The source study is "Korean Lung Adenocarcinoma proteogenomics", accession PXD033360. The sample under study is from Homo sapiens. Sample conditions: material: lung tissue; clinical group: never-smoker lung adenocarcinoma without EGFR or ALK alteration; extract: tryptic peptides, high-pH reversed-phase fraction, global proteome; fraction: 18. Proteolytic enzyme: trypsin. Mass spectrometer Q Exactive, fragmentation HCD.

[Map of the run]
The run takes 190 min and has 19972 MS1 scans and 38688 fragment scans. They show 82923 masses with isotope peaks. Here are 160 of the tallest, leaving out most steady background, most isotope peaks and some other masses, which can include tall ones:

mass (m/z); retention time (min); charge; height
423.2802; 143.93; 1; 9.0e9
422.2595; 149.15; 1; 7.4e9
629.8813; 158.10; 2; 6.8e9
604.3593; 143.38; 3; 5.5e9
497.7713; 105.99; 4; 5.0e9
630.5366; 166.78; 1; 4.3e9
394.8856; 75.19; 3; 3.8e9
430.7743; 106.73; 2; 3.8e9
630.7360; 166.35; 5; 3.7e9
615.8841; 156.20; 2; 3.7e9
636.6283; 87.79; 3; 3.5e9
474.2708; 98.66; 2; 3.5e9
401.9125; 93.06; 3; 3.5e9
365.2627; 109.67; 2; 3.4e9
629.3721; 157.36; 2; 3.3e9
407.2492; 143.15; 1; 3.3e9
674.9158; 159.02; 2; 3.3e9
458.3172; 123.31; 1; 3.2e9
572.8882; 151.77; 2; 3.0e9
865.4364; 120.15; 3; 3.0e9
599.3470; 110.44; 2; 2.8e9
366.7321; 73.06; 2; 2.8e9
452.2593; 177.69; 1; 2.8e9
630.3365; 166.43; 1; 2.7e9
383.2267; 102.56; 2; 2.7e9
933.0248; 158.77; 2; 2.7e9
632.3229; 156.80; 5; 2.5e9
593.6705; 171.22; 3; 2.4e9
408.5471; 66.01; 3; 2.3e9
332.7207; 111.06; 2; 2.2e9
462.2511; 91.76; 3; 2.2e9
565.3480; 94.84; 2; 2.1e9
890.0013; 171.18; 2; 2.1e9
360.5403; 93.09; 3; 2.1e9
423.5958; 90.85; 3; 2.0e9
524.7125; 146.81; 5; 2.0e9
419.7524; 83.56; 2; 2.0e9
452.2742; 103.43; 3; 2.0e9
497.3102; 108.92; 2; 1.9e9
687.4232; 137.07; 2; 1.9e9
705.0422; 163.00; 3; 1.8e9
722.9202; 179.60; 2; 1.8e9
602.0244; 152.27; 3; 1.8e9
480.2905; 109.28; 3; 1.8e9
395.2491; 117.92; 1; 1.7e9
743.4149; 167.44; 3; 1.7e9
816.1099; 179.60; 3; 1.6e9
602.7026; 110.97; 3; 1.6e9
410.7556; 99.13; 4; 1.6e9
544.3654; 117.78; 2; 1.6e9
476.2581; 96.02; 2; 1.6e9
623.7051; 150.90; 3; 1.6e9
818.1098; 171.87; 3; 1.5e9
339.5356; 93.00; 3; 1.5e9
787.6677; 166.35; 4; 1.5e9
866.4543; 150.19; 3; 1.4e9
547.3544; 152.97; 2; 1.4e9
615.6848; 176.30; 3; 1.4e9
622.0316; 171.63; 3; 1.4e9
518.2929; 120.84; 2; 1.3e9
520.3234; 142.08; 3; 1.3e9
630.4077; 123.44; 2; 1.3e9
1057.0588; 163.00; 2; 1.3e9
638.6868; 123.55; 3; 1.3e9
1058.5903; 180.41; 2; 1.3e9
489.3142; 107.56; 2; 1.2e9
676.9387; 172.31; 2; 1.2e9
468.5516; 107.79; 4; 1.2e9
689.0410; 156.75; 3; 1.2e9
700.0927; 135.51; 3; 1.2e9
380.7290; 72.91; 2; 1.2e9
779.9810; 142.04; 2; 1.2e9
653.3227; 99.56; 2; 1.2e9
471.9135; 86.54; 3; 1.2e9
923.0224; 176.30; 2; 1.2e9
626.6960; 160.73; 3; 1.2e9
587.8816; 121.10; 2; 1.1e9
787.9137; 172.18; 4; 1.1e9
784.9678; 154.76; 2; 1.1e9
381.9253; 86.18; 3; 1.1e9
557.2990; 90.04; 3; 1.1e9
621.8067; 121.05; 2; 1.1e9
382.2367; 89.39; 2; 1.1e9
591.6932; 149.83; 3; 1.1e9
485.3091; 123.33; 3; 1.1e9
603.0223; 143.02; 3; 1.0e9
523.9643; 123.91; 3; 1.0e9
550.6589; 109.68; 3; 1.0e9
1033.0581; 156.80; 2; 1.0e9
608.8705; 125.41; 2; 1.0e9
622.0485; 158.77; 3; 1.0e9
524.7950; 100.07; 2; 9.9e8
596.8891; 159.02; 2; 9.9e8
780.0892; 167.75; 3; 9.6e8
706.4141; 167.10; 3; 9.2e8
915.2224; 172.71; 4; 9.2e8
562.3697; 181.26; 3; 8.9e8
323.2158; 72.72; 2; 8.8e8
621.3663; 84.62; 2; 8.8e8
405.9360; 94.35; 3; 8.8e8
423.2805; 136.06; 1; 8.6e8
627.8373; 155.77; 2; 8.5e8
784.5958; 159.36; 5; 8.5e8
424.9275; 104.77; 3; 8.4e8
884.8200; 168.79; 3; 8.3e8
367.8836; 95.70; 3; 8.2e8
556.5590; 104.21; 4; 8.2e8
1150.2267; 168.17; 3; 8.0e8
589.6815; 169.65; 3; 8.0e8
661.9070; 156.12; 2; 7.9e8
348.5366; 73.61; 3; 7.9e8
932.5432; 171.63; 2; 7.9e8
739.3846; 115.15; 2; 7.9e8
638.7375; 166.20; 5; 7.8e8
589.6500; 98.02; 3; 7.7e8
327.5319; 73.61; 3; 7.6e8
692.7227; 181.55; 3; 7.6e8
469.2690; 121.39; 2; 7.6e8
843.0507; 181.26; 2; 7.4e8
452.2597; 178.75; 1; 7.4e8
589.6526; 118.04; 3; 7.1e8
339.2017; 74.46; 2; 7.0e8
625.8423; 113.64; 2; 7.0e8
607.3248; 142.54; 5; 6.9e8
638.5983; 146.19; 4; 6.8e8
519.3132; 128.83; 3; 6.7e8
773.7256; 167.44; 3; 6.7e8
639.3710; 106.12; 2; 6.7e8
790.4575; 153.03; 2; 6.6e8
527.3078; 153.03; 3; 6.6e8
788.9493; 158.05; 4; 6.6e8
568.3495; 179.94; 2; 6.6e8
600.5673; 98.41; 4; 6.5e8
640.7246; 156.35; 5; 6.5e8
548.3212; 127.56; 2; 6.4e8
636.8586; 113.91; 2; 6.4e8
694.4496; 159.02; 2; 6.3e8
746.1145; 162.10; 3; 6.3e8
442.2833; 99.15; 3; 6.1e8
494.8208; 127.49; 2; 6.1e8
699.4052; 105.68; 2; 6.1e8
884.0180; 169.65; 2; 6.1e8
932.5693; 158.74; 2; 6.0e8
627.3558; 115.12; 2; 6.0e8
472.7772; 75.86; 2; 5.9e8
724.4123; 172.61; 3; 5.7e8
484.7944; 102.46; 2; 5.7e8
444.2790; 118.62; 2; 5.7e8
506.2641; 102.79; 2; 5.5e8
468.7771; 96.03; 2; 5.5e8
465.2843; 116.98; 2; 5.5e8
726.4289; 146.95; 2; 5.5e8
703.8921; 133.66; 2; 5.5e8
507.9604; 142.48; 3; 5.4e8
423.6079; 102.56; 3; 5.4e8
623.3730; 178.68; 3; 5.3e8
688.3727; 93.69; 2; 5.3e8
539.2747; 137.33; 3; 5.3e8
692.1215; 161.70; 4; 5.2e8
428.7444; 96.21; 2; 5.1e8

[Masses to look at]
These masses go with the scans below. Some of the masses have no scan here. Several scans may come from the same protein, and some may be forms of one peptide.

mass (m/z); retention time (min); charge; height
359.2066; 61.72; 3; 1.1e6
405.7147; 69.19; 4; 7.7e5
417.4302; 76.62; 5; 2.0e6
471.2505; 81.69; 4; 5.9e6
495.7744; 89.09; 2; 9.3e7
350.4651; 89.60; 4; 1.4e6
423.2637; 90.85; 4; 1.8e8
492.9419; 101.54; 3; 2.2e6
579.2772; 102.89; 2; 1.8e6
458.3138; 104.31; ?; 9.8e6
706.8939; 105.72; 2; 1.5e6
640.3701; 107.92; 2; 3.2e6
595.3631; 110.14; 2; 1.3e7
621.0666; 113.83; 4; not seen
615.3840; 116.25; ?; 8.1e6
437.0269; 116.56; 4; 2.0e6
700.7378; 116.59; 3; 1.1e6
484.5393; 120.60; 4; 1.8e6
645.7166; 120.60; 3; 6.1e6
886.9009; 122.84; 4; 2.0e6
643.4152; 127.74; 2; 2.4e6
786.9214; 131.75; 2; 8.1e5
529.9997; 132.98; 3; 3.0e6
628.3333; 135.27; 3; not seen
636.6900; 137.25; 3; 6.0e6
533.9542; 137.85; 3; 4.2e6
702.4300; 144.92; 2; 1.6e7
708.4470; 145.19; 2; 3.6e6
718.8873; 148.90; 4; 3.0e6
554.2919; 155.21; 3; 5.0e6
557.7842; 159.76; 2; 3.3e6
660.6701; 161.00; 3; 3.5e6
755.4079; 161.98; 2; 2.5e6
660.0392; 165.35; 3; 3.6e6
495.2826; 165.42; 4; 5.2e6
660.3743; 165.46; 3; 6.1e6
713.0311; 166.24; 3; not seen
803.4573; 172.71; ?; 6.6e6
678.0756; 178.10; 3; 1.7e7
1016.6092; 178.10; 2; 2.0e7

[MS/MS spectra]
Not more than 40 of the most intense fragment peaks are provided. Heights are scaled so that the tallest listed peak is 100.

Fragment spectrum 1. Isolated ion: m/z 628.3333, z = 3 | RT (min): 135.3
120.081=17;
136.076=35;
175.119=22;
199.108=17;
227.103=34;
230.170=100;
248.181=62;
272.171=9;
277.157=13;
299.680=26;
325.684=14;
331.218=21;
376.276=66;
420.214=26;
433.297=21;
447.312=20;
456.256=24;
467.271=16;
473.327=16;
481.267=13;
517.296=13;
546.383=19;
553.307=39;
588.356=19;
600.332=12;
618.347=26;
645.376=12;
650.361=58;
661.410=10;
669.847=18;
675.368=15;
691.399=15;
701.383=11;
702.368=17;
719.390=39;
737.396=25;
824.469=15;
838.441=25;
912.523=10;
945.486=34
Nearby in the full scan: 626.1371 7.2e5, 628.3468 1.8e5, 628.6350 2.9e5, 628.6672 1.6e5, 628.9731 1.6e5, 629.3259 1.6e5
Labelled peaks: 175.119 y1+ +R, 272.171 y2+ +P, 456.256 y4+ +PS, 553.307 y5+ +P, 277.157 y5++, 650.361 y6+ +P, 325.684 y6++, 737.396 y7+ +S, 838.441 y8+ +T, 331.218 b1+ +(+229.16)-T, 517.296 b2+ +W, 618.347 b3+ +T, 719.390 b4+ +T, 945.486 b6+ +PE, 600.332 b3-H2O+, 701.383 b4-H2O+, 691.399 a4+, 230.170 whole tag
Possible peptides:
1) (+229.16)-TWTTPEVTSPPPSPR as its M+1 isotope [near certain]
Protein: Rab9 effector protein with kelch motifs (RABEPK, Q7Z6M1)

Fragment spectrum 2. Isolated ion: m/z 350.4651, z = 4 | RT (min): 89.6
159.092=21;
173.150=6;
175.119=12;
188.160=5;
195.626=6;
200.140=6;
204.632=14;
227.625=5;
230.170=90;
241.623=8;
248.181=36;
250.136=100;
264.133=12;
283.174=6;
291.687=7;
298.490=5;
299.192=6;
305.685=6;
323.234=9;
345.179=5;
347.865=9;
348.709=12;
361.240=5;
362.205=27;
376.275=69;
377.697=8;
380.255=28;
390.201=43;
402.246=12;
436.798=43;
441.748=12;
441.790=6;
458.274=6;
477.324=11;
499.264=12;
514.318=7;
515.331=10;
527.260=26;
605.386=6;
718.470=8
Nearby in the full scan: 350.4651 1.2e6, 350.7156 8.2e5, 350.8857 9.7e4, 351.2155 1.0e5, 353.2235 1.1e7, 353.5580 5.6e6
Labelled peaks: 376.275 y1+ +K(+229.16), 323.234 y3++ +LR, 380.255 y4++ +N, 436.798 y5++ +L, 390.201 b1+ +(+229.16)-C(+57.02), 527.260 b2+ +H, 264.133 b2++, 377.697 b4++ +LN, 362.205 a1+, 499.264 a2+, 230.170 whole tag
Possible peptides:
1) (+229.16)-C(+57.02)HLNLRK(+229.16) [near certain]
Protein: TATA box-binding protein-like 1 (TBPL1, P62380)

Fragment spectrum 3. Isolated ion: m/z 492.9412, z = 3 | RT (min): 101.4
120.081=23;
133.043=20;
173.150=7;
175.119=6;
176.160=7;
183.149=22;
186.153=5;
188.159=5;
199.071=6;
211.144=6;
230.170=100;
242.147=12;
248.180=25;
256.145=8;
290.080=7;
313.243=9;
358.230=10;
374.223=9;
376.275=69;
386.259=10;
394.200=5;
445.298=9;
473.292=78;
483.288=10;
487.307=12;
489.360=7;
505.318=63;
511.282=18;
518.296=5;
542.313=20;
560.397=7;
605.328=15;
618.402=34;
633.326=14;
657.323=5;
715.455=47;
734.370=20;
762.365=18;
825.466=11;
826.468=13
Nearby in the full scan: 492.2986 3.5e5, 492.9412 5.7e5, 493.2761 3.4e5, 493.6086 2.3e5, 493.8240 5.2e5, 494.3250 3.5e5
Labelled peaks: 376.275 y1+ +K(+229.16), 505.318 y2+ +E, 618.402 y3+ +L, 715.455 y4+ +P, 358.230 y4++, 473.292 b2+ +DK(+229.16), 633.326 b3+ +C(+57.02), 762.365 b4+ +E, 487.307 y2-H2O+, 445.298 a2+, 605.328 a3+, 734.370 a4+, 183.149 internal PL-CO, 211.144 internal PL, 290.080 internal C(+57.02)E, 518.296 internal K(+229.16)C(+57.02), 133.043 immonium C(cam), 230.170 whole tag
Possible peptides:
1) DK(+229.16)C(+57.02)EPLEK(+229.16) [near certain]
Protein: Alpha-1-acid glycoprotein 1 (ORM1, P02763) (or a close relative)

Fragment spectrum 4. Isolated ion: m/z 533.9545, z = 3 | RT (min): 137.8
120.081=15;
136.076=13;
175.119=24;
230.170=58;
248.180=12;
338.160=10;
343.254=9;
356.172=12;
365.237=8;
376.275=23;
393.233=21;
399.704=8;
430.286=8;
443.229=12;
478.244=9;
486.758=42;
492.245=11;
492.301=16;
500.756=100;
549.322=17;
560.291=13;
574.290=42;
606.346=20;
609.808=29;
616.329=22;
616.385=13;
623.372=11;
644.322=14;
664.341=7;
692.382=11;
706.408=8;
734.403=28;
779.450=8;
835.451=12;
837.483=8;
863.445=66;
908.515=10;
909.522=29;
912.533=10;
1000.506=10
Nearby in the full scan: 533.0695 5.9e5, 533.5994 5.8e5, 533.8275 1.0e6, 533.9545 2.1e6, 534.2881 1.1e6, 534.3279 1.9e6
Labelled peaks: 393.233 b1+ +(+229.16)-Y, 492.301 b2+ +V, 549.322 b3+ +G, 606.346 b4+ +G, 734.403 b5+ +Q, 863.445 b6+ +E, 1000.506 b7+ +H, 500.756 b7++, 574.290 b8++ +F, 609.808 b9++ +A, 492.245 b7-NH3++, 365.237 a1+, 706.408 a5+, 835.451 a6+, 356.172 internal HFA, 120.081 immonium F, 136.076 immonium Y, 230.170 whole tag
Possible peptides:
1) (+229.16)-YVGGQEHFAHLL [near certain]
Protein: Alpha-1-acid glycoprotein 1 (ORM1, P02763)

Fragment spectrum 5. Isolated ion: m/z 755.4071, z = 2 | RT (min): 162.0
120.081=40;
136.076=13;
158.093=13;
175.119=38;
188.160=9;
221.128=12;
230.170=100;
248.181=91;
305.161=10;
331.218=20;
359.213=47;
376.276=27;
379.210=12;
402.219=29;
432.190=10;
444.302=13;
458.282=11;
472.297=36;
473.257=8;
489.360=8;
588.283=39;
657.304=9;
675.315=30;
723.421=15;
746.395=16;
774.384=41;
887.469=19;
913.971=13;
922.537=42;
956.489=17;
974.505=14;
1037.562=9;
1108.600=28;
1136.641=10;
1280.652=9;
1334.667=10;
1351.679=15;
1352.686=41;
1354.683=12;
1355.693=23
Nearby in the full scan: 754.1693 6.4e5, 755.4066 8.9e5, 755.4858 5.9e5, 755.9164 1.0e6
Labelled peaks: 175.119 y1+ +R, 922.537 y8+, 1037.562 y9+ +D, 1108.600 y10+ +A, 402.219 b2+ +(+229.16)-GD, 473.257 b3+ +A, 588.283 b4+ +D, 675.315 b5+ +S, 774.384 b6+ +V, 887.469 b7+ +L, 974.505 b8+ +S, 158.093 y1-NH3+, 305.161 y2-NH3+, 657.304 b5-H2O+, 956.489 b8-H2O+, 120.081 immonium F, 230.170 whole tag
Possible peptides:
1) (+229.16)-GDADSVLSLTFR [near certain]
Protein: Suppressor of tumorigenicity 14 protein (ST14, Q9Y5Y6)

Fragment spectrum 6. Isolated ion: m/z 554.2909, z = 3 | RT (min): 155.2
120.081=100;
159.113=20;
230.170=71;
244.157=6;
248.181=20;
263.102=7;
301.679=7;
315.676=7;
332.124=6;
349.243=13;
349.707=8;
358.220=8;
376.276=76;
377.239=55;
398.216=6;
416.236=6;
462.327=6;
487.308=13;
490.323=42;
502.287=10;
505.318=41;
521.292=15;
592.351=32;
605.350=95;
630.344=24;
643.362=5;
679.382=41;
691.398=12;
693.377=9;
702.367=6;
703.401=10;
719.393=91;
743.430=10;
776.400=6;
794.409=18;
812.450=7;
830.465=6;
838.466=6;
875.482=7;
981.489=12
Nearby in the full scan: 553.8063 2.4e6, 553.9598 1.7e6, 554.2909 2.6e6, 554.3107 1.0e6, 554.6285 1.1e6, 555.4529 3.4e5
Labelled peaks: 376.276 y1+ +K(+229.16), 505.318 y2+ +E, 592.351 y3+ +S, 679.382 y4+ +S, 794.409 y5+ +D, 377.239 b1+ +(+229.16)-F, 490.323 b2+ +L, 605.350 b3+ +D, 719.393 b4+ +N, 981.489 b6+ +FD, 487.308 y2-H2O+, 244.157 y2-H2O++, 776.400 y5-H2O+, 702.367 b4-NH3+, 349.243 a1+, 462.327 a2+, 691.398 a4+, 263.102 internal FD, 120.081 immonium F, 230.170 whole tag
Possible peptides:
1) (+229.16)-FLDNFDSSEK(+229.16) as its M+1 isotope [near certain]
Protein: Calcyphosin (CAPS, Q13938)

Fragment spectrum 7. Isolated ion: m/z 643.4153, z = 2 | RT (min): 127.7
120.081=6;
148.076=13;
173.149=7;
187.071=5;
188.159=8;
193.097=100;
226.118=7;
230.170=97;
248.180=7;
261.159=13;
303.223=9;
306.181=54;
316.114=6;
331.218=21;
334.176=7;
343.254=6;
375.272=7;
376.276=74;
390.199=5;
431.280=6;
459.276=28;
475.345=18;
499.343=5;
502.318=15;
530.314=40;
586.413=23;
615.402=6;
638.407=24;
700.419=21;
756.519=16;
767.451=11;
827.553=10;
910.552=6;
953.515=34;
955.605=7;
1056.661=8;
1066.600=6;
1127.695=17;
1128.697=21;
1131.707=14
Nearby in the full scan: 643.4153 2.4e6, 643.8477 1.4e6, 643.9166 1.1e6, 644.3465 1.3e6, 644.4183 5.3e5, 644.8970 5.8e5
Labelled peaks: 376.276 y1+ +K(+229.16), 586.413 y3+ +PL, 756.519 y5+ +LG, 827.553 y6+ +A, 955.605 y7+ +Q, 331.218 b1+ +(+229.16)-T, 459.276 b2+ +Q, 530.314 b3+ +A, 700.419 b5+ +LG, 910.552 b7+ +PL, 303.223 a1+, 431.280 a2+, 502.318 a3+, 230.170 whole tag
Possible peptides:
1) (+229.16)-TQALGPLK(+229.16) [near certain]
Protein: Nuclear receptor corepressor 2 (NCOR2, Q9Y618)

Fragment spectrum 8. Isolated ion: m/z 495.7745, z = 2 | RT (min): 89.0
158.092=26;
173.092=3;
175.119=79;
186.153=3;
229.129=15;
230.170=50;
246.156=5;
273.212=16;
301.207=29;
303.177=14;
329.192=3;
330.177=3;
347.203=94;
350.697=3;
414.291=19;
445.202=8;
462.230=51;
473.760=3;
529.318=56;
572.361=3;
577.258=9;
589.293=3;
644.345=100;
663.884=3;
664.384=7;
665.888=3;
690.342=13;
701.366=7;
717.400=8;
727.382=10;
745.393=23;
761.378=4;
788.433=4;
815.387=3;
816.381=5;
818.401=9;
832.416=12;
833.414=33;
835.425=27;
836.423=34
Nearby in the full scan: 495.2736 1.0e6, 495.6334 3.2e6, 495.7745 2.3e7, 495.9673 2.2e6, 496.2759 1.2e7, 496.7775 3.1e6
Labelled peaks: 175.119 y1+ +R, 246.156 y2+ +A, 347.203 y3+ +T, 462.230 y4+ +D, 577.258 y5+ +D, 690.342 y6+ +L, 301.207 b1+ +(+229.16)-A, 414.291 b2+ +L, 529.318 b3+ +D, 644.345 b4+ +D, 745.393 b5+ +T, 158.092 y1-NH3+, 229.129 y2-NH3+, 329.192 y3-H2O+, 330.177 y3-NH3+, 445.202 y4-NH3+, 727.382 b5-H2O+, 273.212 a1+, 717.400 a5+, 173.092 internal TA, 230.170 whole tag
Possible peptides:
1) (+229.16)-ALDDTAR [near certain]
Protein: Lamin-B1 (LMNB1, P20700)

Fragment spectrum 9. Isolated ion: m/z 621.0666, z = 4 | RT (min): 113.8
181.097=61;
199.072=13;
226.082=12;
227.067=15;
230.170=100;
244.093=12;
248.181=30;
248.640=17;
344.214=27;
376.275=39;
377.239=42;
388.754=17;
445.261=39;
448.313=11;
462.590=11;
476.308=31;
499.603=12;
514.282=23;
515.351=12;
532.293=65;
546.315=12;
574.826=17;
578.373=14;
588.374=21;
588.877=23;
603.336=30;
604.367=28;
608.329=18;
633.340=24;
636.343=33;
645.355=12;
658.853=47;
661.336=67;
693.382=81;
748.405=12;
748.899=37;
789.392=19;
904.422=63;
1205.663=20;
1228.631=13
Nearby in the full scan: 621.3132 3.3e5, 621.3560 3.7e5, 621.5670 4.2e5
Labelled peaks: 376.275 y1+ +K(+229.16), 388.754 y4++ +MIR, 546.315 y6++ +WE, 574.826 y7++ +G, 1205.663 y8+ +G, 603.336 y8++, 344.214 b1+ +(+229.16)-N, 445.261 b2+ +T, 532.293 b3+ +S, 661.336 b4+ +E, 789.392 b5+ +Q, 904.422 b6+ +D, 515.351 y2-NH3+, 514.282 b3-H2O+, 633.340 a4+, 230.170 whole tag
Possible peptides:
1) (+229.16)-NTSEQDQPM(+15.99)GGWEMIRK(+229.16) [very likely]
Protein: Lamin-B1 (LMNB1, P20700)

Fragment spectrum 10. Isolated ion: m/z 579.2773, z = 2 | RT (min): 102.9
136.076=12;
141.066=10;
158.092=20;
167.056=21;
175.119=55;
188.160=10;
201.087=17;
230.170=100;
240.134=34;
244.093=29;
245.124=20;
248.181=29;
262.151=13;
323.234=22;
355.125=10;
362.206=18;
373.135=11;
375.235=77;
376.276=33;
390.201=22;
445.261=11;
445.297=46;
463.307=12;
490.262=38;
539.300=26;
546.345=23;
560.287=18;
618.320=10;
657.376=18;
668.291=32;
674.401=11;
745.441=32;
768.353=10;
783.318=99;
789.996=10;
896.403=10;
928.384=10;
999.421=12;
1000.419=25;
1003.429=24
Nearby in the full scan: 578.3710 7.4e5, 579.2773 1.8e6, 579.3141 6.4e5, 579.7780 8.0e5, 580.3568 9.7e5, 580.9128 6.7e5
Labelled peaks: 175.119 y1+ +R, 262.151 y2+ +S, 375.235 y3+ +L, 490.262 y4+ +D, 768.353 y6+ +YD, 390.201 b1+ +(+229.16)-C(+57.02), 668.291 b3+ +YD, 783.318 b4+ +D, 896.403 b5+ +L, 158.092 y1-NH3+, 245.124 y2-NH3+, 362.206 a1+, 136.076 immonium Y, 230.170 whole tag
Possible peptides:
1) (+229.16)-C(+57.02)YDDLSR [near certain]
Protein: Nucleolar protein 6 (NOL6, Q9H6R4)

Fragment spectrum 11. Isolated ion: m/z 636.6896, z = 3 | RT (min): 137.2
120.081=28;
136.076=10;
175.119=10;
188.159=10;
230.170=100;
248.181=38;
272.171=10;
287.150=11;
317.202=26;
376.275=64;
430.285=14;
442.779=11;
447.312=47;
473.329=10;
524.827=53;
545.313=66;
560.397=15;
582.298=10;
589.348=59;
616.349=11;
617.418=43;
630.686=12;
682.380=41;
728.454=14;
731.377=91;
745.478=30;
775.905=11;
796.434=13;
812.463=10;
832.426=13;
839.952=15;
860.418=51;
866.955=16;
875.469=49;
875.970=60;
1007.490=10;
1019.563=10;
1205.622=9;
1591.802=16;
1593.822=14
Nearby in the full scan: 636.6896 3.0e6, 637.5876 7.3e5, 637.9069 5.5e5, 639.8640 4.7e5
Labelled peaks: 376.275 y1+ +K(+229.16), 447.312 y2+ +A, 560.397 y3+ +L, 617.418 y4+ +G, 745.478 y5+ +Q, 524.827 y7++ +FR, 589.348 y8++ +E, 682.380 y10++ +AD, 796.434 y12++ +LD, 317.202 b1+ +(+229.16)-S, 430.285 b2+ +L, 545.313 b3+ +D, 616.349 b4+ +A, 731.377 b5+ +D, 860.418 b6+ +E, 1007.490 b7+ +F, 582.298 b8++ +R, 728.454 y5-NH3+, 442.779 y6-NH3++, 832.426 a6+, 630.686 precursor-H2O+++, 120.081 immonium F, 230.170 whole tag
Possible peptides:
1) (+229.16)-SLDADEFRQGLAK(+229.16) [near certain]
Protein: Calcyphosin (CAPS, Q13938)

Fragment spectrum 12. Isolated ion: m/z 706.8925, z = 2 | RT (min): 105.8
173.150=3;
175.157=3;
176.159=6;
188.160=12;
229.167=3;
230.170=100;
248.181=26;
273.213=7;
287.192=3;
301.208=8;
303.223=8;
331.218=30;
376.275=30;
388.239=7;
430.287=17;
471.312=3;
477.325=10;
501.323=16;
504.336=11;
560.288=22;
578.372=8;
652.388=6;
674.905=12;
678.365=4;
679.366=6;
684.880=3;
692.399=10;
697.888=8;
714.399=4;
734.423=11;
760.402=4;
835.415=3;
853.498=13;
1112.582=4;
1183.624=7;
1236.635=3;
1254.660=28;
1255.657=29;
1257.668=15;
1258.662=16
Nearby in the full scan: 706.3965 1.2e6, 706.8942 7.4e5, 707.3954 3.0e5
Labelled peaks: 376.275 y1+ +K(+229.16), 477.325 y2+ +T, 578.372 y3+ +T, 853.498 y5+ +FQ, 1112.582 y8+ +SGD, 301.208 b1+ +(+229.16)-A, 388.239 b2+ +S, 560.288 b4+ +GD, 835.415 b6+ +FQ, 273.213 a1+, 697.888 precursor-H2O++, 230.170 whole tag
Possible peptides:
1) (+229.16)-ASGDFQTTK(+229.16) [near certain]
Protein: Integrin alpha-V (ITGAV, P06756)

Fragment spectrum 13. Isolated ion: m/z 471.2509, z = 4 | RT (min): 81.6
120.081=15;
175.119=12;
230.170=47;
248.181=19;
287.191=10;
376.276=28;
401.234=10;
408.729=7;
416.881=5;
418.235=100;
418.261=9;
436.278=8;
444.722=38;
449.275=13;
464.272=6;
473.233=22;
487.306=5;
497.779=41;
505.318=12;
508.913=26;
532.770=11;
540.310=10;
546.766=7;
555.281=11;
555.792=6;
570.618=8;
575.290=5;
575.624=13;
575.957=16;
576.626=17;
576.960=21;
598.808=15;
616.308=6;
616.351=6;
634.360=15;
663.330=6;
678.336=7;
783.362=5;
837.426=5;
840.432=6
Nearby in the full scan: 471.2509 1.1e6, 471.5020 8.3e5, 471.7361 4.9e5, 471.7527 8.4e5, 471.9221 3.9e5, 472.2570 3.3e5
Labelled peaks: 376.276 y1+ +K(+229.16), 505.318 y2+ +E, 634.360 y3+ +E, 497.779 y6++ +GFR, 598.808 y8++ +SD, 663.330 y9++ +E, 287.191 b1+ +(+229.16)-G, 401.234 b2+ +N, 444.722 b6++, 473.233 b7++ +G, 546.766 b8++ +F, 416.881 b9+++ +R, 487.306 y2-H2O+, 616.351 y3-H2O+, 540.310 b3-NH3+, 616.308 b9-NH3++, 120.081 immonium F, 230.170 whole tag
Possible peptides:
1) (+229.16)-GNRESDGFREEK(+229.16) [near certain]
Protein: Bcl-2-associated transcription factor 1 (BCLAF1, Q9NYF8)

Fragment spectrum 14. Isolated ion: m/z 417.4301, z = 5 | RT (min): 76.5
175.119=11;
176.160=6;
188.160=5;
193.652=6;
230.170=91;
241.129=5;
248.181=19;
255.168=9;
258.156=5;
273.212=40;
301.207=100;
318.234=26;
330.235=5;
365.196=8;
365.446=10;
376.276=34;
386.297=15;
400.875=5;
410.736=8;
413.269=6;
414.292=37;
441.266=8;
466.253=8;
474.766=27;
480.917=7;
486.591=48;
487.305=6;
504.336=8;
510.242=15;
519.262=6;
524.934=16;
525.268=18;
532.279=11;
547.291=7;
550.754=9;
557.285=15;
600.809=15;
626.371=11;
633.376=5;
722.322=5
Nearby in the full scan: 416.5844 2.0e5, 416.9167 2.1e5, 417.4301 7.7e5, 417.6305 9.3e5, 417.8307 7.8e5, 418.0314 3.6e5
Labelled peaks: 376.276 y1+ +K(+229.16), 410.736 y4++ +C(+57.02)QR, 474.766 y5++ +Q, 532.279 y6++ +D, 600.809 y7++ +H, 400.875 y7+++, 486.591 y9+++ +TR, 524.934 y10+++ +D, 557.285 y11+++ +P, 301.207 b1+ +(+229.16)-A, 414.292 b2+ +I, 626.371 b4+ +PD, 466.253 y5-NH3++, 273.212 a1+, 386.297 a2+, 258.156 internal TR, 510.242 internal DTRH, 722.322 internal PDTRHD, 230.170 whole tag, 525.268 y10+++ M+1
Possible peptides:
1) (+229.16)-AIPDTRHDQC(+57.02)QRK(+229.16) [very likely]
Protein: Polypeptide N-acetylgalactosaminyltransferase 2 (GALNT2, Q10471)

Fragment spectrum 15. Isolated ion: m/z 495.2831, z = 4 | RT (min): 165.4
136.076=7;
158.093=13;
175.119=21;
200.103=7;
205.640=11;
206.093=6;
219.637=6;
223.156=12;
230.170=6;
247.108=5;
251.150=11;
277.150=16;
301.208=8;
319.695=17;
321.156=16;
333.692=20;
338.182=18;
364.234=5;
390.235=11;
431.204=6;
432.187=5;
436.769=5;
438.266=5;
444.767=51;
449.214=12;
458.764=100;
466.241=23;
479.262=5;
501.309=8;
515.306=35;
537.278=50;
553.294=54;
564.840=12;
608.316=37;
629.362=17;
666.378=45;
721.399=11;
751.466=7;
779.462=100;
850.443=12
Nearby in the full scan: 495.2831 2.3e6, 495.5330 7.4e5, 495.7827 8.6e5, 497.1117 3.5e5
Labelled peaks: 175.119 y1+ +R, 338.182 y2+ +Y, 466.241 y3+ +Q, 537.278 y4+ +A, 608.316 y5+ +A, 721.399 y6+ +L, 850.443 y7+ +E, 301.208 b1+ +(+229.16)-A, 438.266 b2+ +H, 219.637 b2++, 553.294 b3+ +D, 277.150 b3++, 666.378 b4+ +I, 333.692 b4++, 779.462 b5+ +L, 390.235 b5++, 458.764 b6++ +H, 515.306 b7++ +L, 564.840 b8++ +V, 629.362 b9++ +E, 158.093 y1-NH3+, 321.156 y2-NH3+, 449.214 y3-NH3+, 751.466 a5+, 200.103 internal AQ, 223.156 internal LH-CO, 251.150 internal LH, 364.234 internal ILH, 479.262 internal HDIL, 136.076 immonium Y, 230.170 whole tag
Possible peptides:
1) (+229.16)-AHDILHLVELAAQYR [near certain]
Protein: 8-oxo-dGDP phosphatase NUDT18 (NUDT18, Q6ZVK8)

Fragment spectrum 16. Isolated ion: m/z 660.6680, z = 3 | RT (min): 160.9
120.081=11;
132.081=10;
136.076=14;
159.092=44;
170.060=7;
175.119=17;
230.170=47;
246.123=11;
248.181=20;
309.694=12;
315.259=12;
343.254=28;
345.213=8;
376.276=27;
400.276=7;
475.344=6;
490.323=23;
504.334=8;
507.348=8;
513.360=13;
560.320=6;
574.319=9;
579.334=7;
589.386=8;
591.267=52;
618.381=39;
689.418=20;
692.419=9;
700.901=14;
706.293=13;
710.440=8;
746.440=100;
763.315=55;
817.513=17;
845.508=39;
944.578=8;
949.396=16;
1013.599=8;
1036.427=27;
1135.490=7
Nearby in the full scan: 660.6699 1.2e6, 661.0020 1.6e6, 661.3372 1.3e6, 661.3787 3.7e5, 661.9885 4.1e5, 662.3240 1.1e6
Labelled peaks: 175.119 y1+ +R, 591.267 y5+, 706.293 y6+ +D, 763.315 y7+ +G, 949.396 y8+ +W, 1036.427 y9+ +S, 1135.490 y10+ +V, 343.254 b1+ +(+229.16)-I, 490.323 b2+ +F, 618.381 b3+ +Q, 689.418 b4+ +A, 746.440 b5+ +G, 845.508 b6+ +V, 944.578 b7+ +V, 1013.599 b8-H2O+, 315.259 a1+, 817.513 a6+, 120.081 immonium F, 159.092 immonium W, 230.170 whole tag
Possible peptides:
1) (+229.16)-IFQAGVVSWGDGC(+57.02)AQR [near certain]
Protein: Suppressor of tumorigenicity 14 protein (ST14, Q9Y5Y6)

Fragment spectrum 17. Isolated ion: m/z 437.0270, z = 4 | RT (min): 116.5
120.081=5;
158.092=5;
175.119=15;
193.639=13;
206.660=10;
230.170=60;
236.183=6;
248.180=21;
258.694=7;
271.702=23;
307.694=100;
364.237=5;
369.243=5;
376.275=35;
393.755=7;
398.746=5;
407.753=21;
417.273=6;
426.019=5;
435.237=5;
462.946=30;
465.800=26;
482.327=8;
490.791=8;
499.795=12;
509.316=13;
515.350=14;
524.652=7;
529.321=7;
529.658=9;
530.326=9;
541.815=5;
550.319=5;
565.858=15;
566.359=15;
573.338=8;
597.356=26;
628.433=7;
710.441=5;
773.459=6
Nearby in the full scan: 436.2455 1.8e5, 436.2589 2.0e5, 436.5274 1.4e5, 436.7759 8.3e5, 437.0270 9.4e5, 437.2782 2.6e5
Labelled peaks: 376.275 y1+ +K(+229.16), 417.273 y5++, 465.800 y6++ +P, 509.316 y7++ +S, 565.858 y8++ +I, 193.639 b1++ +(+229.16)-R, 307.694 b3++ +ID, 364.237 b4++ +I, 407.753 b5++ +S, 499.795 b7++ +PS, 550.319 b8++ +T, 515.350 y2-NH3+, 628.433 y3-NH3+, 482.327 b2-NH3+, 597.356 b3-NH3+, 710.441 b4-NH3+, 398.746 b5-H2O++, 490.791 b7-H2O++, 230.170 whole tag, 566.359 y8++ M+1
Possible peptides:
1) (+229.16)-RIDISPSTLRK(+229.16) as its M+1 isotope [near certain]
Protein: Bcl-2-associated transcription factor 1 (BCLAF1, Q9NYF8)

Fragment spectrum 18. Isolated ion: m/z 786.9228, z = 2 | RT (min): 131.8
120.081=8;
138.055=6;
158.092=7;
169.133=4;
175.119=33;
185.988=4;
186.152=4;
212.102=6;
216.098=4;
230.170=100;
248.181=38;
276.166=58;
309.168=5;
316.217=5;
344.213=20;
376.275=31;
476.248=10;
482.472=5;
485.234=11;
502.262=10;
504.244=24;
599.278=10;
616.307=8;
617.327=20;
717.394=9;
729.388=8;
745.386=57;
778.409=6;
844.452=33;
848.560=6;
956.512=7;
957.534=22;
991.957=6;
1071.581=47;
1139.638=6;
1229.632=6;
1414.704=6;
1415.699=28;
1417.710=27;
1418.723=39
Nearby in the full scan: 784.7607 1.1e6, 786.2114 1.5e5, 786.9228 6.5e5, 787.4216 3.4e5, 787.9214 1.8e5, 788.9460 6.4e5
Labelled peaks: 175.119 y1+ +R, 276.166 y2+ +T, 502.262 y4+ +PE, 616.307 y5+ +N, 729.388 y6+ +L, 956.512 y8+ +QV, 1229.632 y10+ +C(+57.02)L, 344.213 b1+ +(+229.16)-N, 504.244 b2+ +C(+57.02), 617.327 b3+ +L, 745.386 b4+ +Q, 844.452 b5+ +V, 957.534 b6+ +L, 1071.581 b7+ +N, 158.092 y1-NH3+, 485.234 y4-NH3+, 599.278 y5-NH3+, 316.217 a1+, 476.248 a2+, 717.394 a4+, 778.409 precursor-NH3++, 212.102 internal NP, 230.170 whole tag
Possible peptides:
1) (+229.16)-NC(+57.02)LQVLNPETR [near certain]
Protein: Rab9 effector protein with kelch motifs (RABEPK, Q7Z6M1)

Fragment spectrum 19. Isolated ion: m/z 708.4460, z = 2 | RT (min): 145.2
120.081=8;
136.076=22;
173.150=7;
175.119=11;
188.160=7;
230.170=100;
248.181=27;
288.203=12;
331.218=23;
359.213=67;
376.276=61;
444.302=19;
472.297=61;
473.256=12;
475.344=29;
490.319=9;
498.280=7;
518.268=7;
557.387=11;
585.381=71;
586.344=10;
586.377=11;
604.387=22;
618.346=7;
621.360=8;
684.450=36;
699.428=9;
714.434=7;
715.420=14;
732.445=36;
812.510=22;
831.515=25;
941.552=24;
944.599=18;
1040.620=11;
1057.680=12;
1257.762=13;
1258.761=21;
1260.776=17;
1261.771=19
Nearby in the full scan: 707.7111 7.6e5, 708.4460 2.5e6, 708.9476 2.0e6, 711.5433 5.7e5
Labelled peaks: 376.276 y1+ +K(+229.16), 475.344 y2+ +V, 604.387 y3+ +E, 732.445 y4+ +Q, 831.515 y5+ +V, 944.599 y6+ +L, 1057.680 y7+ +L, 359.213 b1+ +(+229.16)-E, 472.297 b2+ +L, 585.381 b3+ +L, 684.450 b4+ +V, 812.510 b5+ +Q, 941.552 b6+ +E, 1040.620 b7+ +V, 586.377 y3-H2O+, 714.434 y4-H2O+, 715.420 y4-NH3+, 331.218 a1+, 444.302 a2+, 557.387 a3+, 230.170 whole tag
Possible peptides:
1) (+229.16)-ELLVQEVK(+229.16) [near certain]
Protein: Ral guanine nucleotide dissociation stimulator-like 2 (RGL2, O15211)

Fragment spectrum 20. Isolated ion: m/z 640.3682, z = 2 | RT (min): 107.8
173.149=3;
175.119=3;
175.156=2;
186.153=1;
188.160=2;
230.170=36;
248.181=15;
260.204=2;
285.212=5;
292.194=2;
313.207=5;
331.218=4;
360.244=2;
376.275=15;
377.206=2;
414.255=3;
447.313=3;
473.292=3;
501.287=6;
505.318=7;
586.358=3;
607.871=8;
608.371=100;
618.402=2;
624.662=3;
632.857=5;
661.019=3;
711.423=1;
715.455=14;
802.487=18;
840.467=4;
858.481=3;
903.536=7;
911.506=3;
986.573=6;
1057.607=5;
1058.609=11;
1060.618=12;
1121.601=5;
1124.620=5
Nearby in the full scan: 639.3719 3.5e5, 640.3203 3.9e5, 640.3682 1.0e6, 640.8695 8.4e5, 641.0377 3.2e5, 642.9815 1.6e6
Labelled peaks: 376.275 y1+ +K(+229.16), 505.318 y2+ +E, 618.402 y3+ +L, 715.455 y4+ +P, 802.487 y5+ +S, 903.536 y6+ +T, 377.206 b1+ +(+229.16)-M(+15.99), 414.255 b2-CH4SO+, 501.287 b3-CH4SO+, 711.423 b5-CH4SO+, 840.467 b6-CH4SO+, 608.371 precursor-CH4SO++, 230.170 whole tag
Possible peptides:
1) (+229.16)-M(+15.99)TSPLEK(+229.16) [near certain]
Protein: NAD-dependent malic enzyme, mitochondrial (ME2, P23368)

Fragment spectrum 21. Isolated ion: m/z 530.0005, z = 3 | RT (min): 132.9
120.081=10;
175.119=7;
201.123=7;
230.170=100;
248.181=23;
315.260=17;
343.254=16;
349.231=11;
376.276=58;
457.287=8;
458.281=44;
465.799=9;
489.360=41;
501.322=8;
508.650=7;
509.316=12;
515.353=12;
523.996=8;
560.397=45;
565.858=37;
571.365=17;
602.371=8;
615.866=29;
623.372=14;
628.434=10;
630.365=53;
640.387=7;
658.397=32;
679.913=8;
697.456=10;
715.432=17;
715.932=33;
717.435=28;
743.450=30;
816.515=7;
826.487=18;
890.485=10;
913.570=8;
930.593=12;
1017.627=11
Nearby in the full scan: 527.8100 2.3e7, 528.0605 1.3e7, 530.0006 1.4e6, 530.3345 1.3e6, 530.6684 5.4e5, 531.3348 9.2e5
Labelled peaks: 376.276 y1+ +K(+229.16), 930.593 y6+, 465.799 y6++, 1017.627 y7+ +S, 509.316 y7++, 565.858 y8++ +I, 623.372 y9++ +D, 343.254 b1+ +(+229.16)-I, 458.281 b2+ +D, 571.365 b3+ +I, 658.397 b4+ +S, 515.353 y2-NH3+, 628.434 y3-NH3+, 816.515 y5-NH3+, 913.570 y6-NH3+, 457.287 y6-NH3++, 640.387 b4-H2O+, 315.260 a1+, 523.996 precursor-H2O+++, 201.123 internal IS, 230.170 whole tag
Possible peptides:
1) (+229.16)-IDISPSTLRK(+229.16) [near certain]
Protein: Bcl-2-associated transcription factor 1 (BCLAF1, Q9NYF8)

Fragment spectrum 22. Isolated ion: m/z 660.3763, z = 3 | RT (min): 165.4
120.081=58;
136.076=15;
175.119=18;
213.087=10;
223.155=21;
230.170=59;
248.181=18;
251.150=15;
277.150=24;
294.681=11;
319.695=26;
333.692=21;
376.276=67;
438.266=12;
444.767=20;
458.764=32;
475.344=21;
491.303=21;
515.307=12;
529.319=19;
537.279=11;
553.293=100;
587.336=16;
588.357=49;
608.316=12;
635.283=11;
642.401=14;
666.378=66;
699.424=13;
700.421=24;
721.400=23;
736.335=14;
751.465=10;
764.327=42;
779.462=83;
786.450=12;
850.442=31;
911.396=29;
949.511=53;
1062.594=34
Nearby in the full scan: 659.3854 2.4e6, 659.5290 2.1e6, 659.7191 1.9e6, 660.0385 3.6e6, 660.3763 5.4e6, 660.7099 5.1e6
Labelled peaks: 175.119 y1+ +R, 537.279 y4+ +AQY, 608.316 y5+ +A, 721.400 y6+ +L, 850.442 y7+ +E, 949.511 y8+ +V, 1062.594 y9+ +L, 438.266 b2+ +(+229.16)-AH, 553.293 b3+ +D, 277.150 b3++, 666.378 b4+ +I, 333.692 b4++, 779.462 b5+ +L, 458.764 b6++ +H, 515.307 b7++ +L, 751.465 a5+, 223.155 internal LH-CO, 251.150 internal LH, 136.076 immonium Y, 230.170 whole tag
Possible peptides:
1) (+229.16)-AHDILHLVELAAQYR as its M+1 isotope [near certain]
Protein: 8-oxo-dGDP phosphatase NUDT18 (NUDT18, Q6ZVK8)

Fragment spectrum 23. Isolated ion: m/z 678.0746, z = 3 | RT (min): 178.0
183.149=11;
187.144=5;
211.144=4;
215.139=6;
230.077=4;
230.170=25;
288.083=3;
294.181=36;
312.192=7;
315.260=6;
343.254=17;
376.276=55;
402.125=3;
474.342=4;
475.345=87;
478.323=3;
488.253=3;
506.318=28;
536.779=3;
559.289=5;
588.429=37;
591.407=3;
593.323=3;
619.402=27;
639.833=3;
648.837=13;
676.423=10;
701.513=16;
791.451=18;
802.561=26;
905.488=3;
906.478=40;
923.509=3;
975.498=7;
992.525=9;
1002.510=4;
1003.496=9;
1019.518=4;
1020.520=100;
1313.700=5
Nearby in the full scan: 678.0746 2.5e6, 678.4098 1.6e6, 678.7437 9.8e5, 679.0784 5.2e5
Labelled peaks: 376.276 y1+ +K(+229.16), 475.345 y2+ +V, 588.429 y3+ +I, 701.513 y4+ +L, 802.561 y5+ +T, 343.254 b1+ +(+229.16)-I, 506.318 b2+ +Y, 619.402 b3+ +I, 676.423 b4+ +G, 791.451 b5+ +D, 906.478 b6+ +D, 1020.520 b7+ +N, 1002.510 b7-H2O+, 1003.496 b7-NH3+, 1313.700 b10-H2O+, 315.260 a1+, 478.323 a2+, 591.407 a3+, 992.525 a7+, 183.149 internal PL-CO, 187.144 internal LT-CO, 211.144 internal PL, 215.139 internal LT, 230.077 internal DN, 288.083 internal GDD, 294.181 internal PLT-H2O, 312.192 internal PLT, 402.125 internal GDDN, 230.170 whole tag
Possible peptides:
1) (+229.16)-IYIGDDNPLTLIVK(+229.16) [near certain]
Protein: Integrin alpha-V (ITGAV, P06756)

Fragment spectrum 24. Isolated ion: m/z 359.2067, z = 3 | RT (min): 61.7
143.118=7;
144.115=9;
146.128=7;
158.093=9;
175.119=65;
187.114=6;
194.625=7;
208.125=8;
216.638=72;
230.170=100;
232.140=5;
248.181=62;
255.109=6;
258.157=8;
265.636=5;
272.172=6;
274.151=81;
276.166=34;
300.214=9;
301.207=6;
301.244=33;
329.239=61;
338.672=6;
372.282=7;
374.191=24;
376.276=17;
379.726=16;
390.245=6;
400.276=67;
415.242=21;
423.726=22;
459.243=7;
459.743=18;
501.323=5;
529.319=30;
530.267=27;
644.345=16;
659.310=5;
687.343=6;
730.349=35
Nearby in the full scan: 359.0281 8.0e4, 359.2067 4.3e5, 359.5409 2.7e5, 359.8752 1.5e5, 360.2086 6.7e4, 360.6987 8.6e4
Labelled peaks: 175.119 y1+ +R, 276.166 y2+ +T, 216.638 y3++ +R, 274.151 y4++ +D, 338.672 y5++ +E, 374.191 y6++ +A, 329.239 b1+ +(+229.16)-V, 400.276 b2+ +A, 529.319 b3+ +E, 644.345 b4+ +D, 158.093 y1-NH3+, 258.157 y2-H2O+, 415.242 y3-NH3+, 208.125 y3-NH3++, 530.267 y4-NH3+, 265.636 y4-NH3++, 659.310 y5-NH3+, 730.349 y6-NH3+, 301.244 a1+, 372.282 a2+, 501.323 a3+, 230.170 whole tag
Possible peptides:
1) (+229.16)-VAEDRTR [near certain]
Protein: Polypeptide N-acetylgalactosaminyltransferase 2 (GALNT2, Q10471)

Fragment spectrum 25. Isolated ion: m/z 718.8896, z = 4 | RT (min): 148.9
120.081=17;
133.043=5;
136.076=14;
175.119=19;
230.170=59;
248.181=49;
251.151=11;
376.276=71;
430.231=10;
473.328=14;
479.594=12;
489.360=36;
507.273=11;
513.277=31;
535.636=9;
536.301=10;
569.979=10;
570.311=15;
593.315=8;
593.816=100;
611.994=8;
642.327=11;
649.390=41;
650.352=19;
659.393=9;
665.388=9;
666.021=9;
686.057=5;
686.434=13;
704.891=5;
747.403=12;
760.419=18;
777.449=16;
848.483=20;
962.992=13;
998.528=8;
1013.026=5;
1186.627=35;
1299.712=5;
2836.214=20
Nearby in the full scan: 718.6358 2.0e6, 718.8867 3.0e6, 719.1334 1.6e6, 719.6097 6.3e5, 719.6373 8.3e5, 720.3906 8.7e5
Labelled peaks: 376.276 y1+ +K(+229.16), 489.360 y2+ +L, 649.390 y3+ +C(+57.02), 777.449 y4+ +Q, 848.483 y5+ +A, 251.151 b2++ +(+229.16)-RD, 536.301 b8++, 1186.627 b9+ +D, 593.816 b9++, 1299.712 b10+ +I, 650.352 b10++, 479.594 b11+++ +H, 513.277 b12+++ +T, 569.979 b14+++ +LG, 962.992 b16++ +C(+57.02)G, 642.327 b16+++, 760.419 y4-NH3+, 133.043 immonium C(cam), 230.170 whole tag, 570.311 b14+++ M+1
Possible peptides:
1) (+229.16)-RDLALSEGDIHTLGC(+57.02)GVAQC(+57.02)LK(+229.16) as its M+1 isotope [near certain]
Protein: Integrin alpha-V (ITGAV, P06756)

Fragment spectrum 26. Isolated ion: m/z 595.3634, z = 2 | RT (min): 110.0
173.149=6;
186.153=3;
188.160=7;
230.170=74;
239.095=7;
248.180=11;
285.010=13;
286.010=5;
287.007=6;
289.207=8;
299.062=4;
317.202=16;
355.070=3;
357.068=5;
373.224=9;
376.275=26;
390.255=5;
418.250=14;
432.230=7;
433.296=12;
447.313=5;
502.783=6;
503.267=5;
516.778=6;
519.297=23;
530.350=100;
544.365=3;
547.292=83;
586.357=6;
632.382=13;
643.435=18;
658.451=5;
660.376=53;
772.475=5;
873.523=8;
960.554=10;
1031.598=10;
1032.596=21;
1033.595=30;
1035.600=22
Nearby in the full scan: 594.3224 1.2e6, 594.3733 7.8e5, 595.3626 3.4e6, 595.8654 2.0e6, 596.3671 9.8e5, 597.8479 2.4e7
Labelled peaks: 376.275 y1+ +K(+229.16), 433.296 y2+ +G, 530.350 y3+ +P, 643.435 y4+ +L, 772.475 y5+ +E, 873.523 y6+ +T, 317.202 b1+ +(+229.16)-S, 418.250 b2+ +T, 547.292 b3+ +E, 660.376 b4+ +L, 289.207 a1+, 390.255 a2+, 519.297 a3+, 632.382 a4+, 586.357 precursor-H2O++, 230.170 whole tag
Possible peptides:
1) (+229.16)-STELPGK(+229.16) [near certain]
Protein: Tyrosine-protein phosphatase non-receptor type 12 (PTPN12, Q05209)

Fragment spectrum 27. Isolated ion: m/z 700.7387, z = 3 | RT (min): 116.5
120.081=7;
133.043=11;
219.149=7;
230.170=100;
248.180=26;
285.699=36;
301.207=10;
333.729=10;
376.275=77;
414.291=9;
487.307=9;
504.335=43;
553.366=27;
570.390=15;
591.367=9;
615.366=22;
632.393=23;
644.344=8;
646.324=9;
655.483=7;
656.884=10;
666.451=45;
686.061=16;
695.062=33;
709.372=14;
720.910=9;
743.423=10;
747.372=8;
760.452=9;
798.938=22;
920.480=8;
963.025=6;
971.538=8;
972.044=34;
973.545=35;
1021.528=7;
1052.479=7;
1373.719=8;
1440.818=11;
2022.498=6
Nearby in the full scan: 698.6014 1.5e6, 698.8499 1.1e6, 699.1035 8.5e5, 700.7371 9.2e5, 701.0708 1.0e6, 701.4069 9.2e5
Labelled peaks: 376.275 y1+ +K(+229.16), 504.335 y2+ +Q, 632.393 y3+ +Q, 760.452 y4+ +Q, 920.480 y5+ +C(+57.02), 1021.528 y6+ +T, 709.372 y10++, 301.207 b1+ +(+229.16)-A, 414.291 b2+ +L, 570.390 b3+ +R, 285.699 b3++, 798.938 b12++, 487.307 y2-NH3+, 615.366 y3-NH3+, 743.423 y4-NH3+, 553.366 b3-NH3+, 666.451 b4-NH3+, 333.729 b4-NH3++, 695.062 precursor-NH3+++, 133.043 immonium C(cam), 230.170 whole tag
Possible peptides:
1) (+229.16)-ALRLPPTTTC(+57.02)QQQK(+229.16) [near certain]
Protein: Complement factor B (CFB, P00751)

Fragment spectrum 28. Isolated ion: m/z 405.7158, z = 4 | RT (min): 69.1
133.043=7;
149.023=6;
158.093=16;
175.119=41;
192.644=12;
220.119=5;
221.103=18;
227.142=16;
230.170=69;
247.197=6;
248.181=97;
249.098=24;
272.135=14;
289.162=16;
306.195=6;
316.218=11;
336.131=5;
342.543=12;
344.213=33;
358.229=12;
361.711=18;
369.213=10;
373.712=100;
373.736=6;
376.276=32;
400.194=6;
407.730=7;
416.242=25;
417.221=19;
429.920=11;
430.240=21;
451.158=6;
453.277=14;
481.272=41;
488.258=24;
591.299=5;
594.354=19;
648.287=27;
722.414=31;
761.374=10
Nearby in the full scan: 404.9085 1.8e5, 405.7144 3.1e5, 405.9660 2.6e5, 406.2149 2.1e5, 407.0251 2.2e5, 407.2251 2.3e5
Labelled peaks: 175.119 y1+ +R, 289.162 y2+ +N, 417.221 y3+ +Q, 488.258 y4+ +A, 648.287 y5+ +C(+57.02), 761.374 y6+ +L, 344.213 b1+ +(+229.16)-N, 481.272 b2+ +H, 594.354 b3+ +L, 722.414 b4+ +Q, 361.711 b4++, 430.240 b5++ +H, 158.093 y1-NH3+, 272.135 y2-NH3+, 400.194 y3-NH3+, 316.218 a1+, 453.277 a2+, 133.043 immonium C(cam), 230.170 whole tag
Possible peptides:
1) (+229.16)-NHLQHLC(+57.02)AQNR [near certain]
Protein: FYVE, RhoGEF and PH domain-containing protein 6 (FGD6, Q6ZV73)

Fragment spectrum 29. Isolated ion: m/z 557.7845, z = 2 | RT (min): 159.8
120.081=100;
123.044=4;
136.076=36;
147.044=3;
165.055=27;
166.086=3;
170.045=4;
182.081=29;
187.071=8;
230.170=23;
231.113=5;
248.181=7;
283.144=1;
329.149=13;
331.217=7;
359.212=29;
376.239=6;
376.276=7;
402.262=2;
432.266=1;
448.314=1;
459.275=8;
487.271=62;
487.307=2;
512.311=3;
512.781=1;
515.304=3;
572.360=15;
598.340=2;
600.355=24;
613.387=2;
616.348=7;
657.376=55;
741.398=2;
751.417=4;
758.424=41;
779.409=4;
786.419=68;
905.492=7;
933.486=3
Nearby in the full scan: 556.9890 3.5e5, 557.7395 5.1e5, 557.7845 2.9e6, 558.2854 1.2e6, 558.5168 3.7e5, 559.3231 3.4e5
Labelled peaks: 182.081 y1+ +Y, 329.149 y2+ +F, 359.212 b1+ +(+229.16)-E, 487.271 b2+ +Q, 600.355 b3+ +L, 657.376 b4+ +G, 786.419 b5+ +E, 933.486 b6+ +F, 331.217 a1+, 459.275 a2+, 572.360 a3+, 758.424 a5+, 905.492 a6+, 187.071 internal GE, 120.081 immonium F, 136.076 immonium Y, 230.170 whole tag
Possible peptides:
1) (+229.16)-EQLGEFY [near certain]
Protein: Alpha-1-acid glycoprotein 1 (ORM1, P02763) (or a close relative)

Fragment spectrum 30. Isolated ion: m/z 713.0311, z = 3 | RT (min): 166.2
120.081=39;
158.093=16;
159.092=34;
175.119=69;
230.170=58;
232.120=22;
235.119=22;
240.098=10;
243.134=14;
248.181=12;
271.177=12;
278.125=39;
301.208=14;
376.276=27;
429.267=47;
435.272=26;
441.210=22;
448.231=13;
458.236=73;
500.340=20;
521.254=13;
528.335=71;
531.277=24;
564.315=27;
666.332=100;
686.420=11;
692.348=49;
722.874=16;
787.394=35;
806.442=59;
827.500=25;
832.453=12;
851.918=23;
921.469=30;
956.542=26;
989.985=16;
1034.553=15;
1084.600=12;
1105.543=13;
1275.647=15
Labelled peaks: 175.119 y1+ +R, 435.272 y3+ +FL, 564.315 y4+ +E, 806.442 y6+ +LE, 921.469 y7+ +D, 1034.553 y8+ +L, 531.277 b2+ +(+229.16)-WD, 666.332 b10++, 722.874 b11++ +L, 787.394 b12++ +E, 851.918 b13++ +E, 158.093 y1-NH3+, 271.177 y2-NH3+, 243.134 internal LE, 120.081 immonium F, 159.092 immonium W, 230.170 whole tag
Possible peptides:
1) (+229.16)-WDRNGSGTLDLEEFLR [near certain]
Protein: Calcyphosin (CAPS, Q13938)

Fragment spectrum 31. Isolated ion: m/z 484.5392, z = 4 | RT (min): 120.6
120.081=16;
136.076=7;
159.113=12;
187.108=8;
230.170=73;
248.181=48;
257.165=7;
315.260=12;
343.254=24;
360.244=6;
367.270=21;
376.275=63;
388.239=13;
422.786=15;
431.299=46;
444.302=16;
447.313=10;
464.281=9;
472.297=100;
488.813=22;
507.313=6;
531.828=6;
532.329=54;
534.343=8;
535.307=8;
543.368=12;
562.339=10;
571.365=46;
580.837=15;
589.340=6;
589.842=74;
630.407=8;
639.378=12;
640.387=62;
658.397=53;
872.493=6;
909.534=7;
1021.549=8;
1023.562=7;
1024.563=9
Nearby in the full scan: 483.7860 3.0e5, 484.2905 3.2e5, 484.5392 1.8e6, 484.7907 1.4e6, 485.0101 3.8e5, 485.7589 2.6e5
Labelled peaks: 376.275 y1+ +K(+229.16), 367.270 y2++ +K(+229.16), 431.299 y3++ +Q, 488.813 y4++ +D, 532.329 y5++ +S, 589.842 y6++ +D, 639.378 y7++ +V, 343.254 b1+ +(+229.16)-L, 472.297 b2+ +E, 571.365 b3+ +V, 658.397 b4+ +S, 872.493 b6+ +VD, 422.786 y3-NH3++, 580.837 y6-H2O++, 640.387 b4-H2O+, 315.260 a1+, 444.302 a2+, 543.368 a3+, 159.113 internal VS-CO, 187.108 internal VS, 230.170 whole tag
Possible peptides:
1) (+229.16)-LEVSVDSDQK(+229.16)K(+229.16) [near certain]
Protein: Integrin alpha-V (ITGAV, P06756)

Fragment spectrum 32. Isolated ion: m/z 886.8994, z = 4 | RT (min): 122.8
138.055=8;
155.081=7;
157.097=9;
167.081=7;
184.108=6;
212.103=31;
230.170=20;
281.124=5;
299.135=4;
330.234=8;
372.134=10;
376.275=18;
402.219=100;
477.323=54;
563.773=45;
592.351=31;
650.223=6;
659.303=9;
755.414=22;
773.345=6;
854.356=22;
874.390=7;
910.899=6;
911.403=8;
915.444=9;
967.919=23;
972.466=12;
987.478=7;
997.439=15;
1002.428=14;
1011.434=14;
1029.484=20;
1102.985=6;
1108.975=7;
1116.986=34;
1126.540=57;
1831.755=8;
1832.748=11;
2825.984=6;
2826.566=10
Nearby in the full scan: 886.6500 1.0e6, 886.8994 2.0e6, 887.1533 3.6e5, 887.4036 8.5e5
Labelled peaks: 376.275 y1+ +K(+229.16), 477.323 y2+ +T, 592.351 y3+ +D, 755.414 y4+ +Y, 915.444 y5+ +C(+57.02), 972.466 y6+ +G, 1029.484 y7+ +G, 1126.540 y8+ +P, 563.773 y8++, 402.219 b2+ +(+229.16)-GD, 659.303 b4+ +PC(+57.02), 773.345 b5+ +N, 874.390 b6+ +T, 987.478 b7+ +I, 854.356 b12++, 910.899 b13++ +L, 967.919 b14++ +N, 1011.434 b15++ +S, 1116.986 b17++ +PN, 1002.428 b15-H2O++, 155.081 internal PG, 184.108 internal PN-CO, 212.103 internal PN, 281.124 internal NSP-H2O, 299.135 internal NSP, 372.134 internal PC(+57.02)N, 650.223 internal PGGC(+57.02)YD, 230.170 whole tag, 911.403 b13++ M+1
Possible peptides:
1) (+229.16)-GDPC(+57.02)NTIC(+57.02)C(+57.02)REDLNSPNPSPGGC(+57.02)YDTK(+229.16) as its M+2 isotope [near certain]
Protein: Phospholipase B-like 1 (PLBD1, Q6P4A8)

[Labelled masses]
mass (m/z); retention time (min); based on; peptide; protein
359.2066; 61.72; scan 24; (+229.16)-VAEDRTR; GALNT2
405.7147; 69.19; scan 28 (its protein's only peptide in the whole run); (+229.16)-NHLQHLC(+57.02)AQNR; FGD6 (rests on one peptide)
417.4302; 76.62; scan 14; (+229.16)-AIPDTRHDQC(+57.02)QRK(+229.16); GALNT2
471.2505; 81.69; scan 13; (+229.16)-GNRESDGFREEK(+229.16); BCLAF1
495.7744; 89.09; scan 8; (+229.16)-ALDDTAR; LMNB1
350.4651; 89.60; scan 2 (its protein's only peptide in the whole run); (+229.16)-C(+57.02)HLNLRK(+229.16); TBPL1 (rests on one peptide)
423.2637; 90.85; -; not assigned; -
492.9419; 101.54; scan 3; DK(+229.16)C(+57.02)EPLEK(+229.16); ORM1 (or a close relative)
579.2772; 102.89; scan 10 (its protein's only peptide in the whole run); (+229.16)-C(+57.02)YDDLSR; NOL6 (rests on one peptide)
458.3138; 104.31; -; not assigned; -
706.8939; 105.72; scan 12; (+229.16)-ASGDFQTTK(+229.16); ITGAV
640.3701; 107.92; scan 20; (+229.16)-M(+15.99)TSPLEK(+229.16); ME2
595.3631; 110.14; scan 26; (+229.16)-STELPGK(+229.16); PTPN12
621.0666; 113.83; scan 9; (+229.16)-NTSEQDQPM(+15.99)GGWEMIRK(+229.16); LMNB1
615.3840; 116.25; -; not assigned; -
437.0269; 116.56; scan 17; (+229.16)-RIDISPSTLRK(+229.16) as its M+1 isotope; BCLAF1
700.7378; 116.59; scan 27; (+229.16)-ALRLPPTTTC(+57.02)QQQK(+229.16); CFB
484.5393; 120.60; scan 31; (+229.16)-LEVSVDSDQK(+229.16)K(+229.16); ITGAV
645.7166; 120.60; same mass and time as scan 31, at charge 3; (+229.16)-LEVSVDSDQK(+229.16)K(+229.16); ITGAV
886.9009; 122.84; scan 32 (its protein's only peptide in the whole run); (+229.16)-GDPC(+57.02)NTIC(+57.02)C(+57.02)REDLNSPNPSPGGC(+57.02)YDTK(+229.16) as its M+2 isotope; PLBD1 (rests on one peptide)
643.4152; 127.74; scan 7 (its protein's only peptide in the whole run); (+229.16)-TQALGPLK(+229.16); NCOR2 (rests on one peptide)
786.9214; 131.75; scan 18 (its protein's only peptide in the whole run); (+229.16)-NC(+57.02)LQVLNPETR; RABEPK (rests on one peptide)
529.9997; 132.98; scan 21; (+229.16)-IDISPSTLRK(+229.16); BCLAF1
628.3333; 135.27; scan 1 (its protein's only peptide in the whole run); (+229.16)-TWTTPEVTSPPPSPR as its M+1 isotope; RABEPK (rests on one peptide)
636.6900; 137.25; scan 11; (+229.16)-SLDADEFRQGLAK(+229.16); CAPS
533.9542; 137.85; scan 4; (+229.16)-YVGGQEHFAHLL; ORM1
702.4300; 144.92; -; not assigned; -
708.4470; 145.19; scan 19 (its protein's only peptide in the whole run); (+229.16)-ELLVQEVK(+229.16); RGL2 (rests on one peptide)
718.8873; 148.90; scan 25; (+229.16)-RDLALSEGDIHTLGC(+57.02)GVAQC(+57.02)LK(+229.16) as its M+1 isotope; ITGAV
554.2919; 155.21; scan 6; (+229.16)-FLDNFDSSEK(+229.16) as its M+1 isotope; CAPS
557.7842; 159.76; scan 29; (+229.16)-EQLGEFY; ORM1 (or a close relative)
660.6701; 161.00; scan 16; (+229.16)-IFQAGVVSWGDGC(+57.02)AQR; ST14
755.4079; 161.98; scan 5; (+229.16)-GDADSVLSLTFR; ST14
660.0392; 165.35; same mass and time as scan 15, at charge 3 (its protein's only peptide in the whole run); (+229.16)-AHDILHLVELAAQYR; NUDT18 (rests on one peptide)
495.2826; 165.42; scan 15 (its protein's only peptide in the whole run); (+229.16)-AHDILHLVELAAQYR; NUDT18 (rests on one peptide)
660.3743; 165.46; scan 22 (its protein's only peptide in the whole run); (+229.16)-AHDILHLVELAAQYR as its M+1 isotope; NUDT18 (rests on one peptide)
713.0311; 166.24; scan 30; (+229.16)-WDRNGSGTLDLEEFLR; CAPS
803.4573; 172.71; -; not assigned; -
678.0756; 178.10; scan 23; (+229.16)-IYIGDDNPLTLIVK(+229.16); ITGAV
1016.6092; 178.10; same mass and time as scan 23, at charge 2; (+229.16)-IYIGDDNPLTLIVK(+229.16); ITGAV

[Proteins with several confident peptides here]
- Scans 1 and 18: 2 peptides of Rab9 effector protein with kelch motifs (RABEPK, Q7Z6M1). These scans cover residues 114-139 of its 372 residues.
- Scans 3, 4 and 29: 3 peptides of Alpha-1-acid glycoprotein 1 (ORM1, P02763). These scans cover residues 109-120, 154-160 and 181-188 of its 201 residues. 2 of the peptides could also come from a close relative.
- Scans 5 and 16: 2 peptides of Suppressor of tumorigenicity 14 protein (ST14, Q9Y5Y6). These scans cover residues 250-261 and 818-833 of its 855 residues.
- Scans 6, 11 and 30: 3 peptides of Calcyphosin (CAPS, Q13938). These scans cover residues 126-138, 155-170 and 230-239 of its 275 residues.
- Scans 8 and 9: 2 peptides of Lamin-B1 (LMNB1, P20700). These scans cover residues 92-98 and 458-474 of its 586 residues.
- Scans 12, 23, 25 and 31: 4 peptides of Integrin alpha-V (ITGAV, P06756). These scans cover residues 352-360, 636-660 and 890-911 of its 1048 residues.
- Scans 13, 17 and 21: 3 peptides of Bcl-2-associated transcription factor 1 (BCLAF1, Q9NYF8). These scans cover residues 446-457 and 654-664 of its 920 residues.
- Scans 14 and 24: 2 peptides of Polypeptide N-acetylgalactosaminyltransferase 2 (GALNT2, Q10471). These scans cover residues 117-129 and 241-247 of its 571 residues.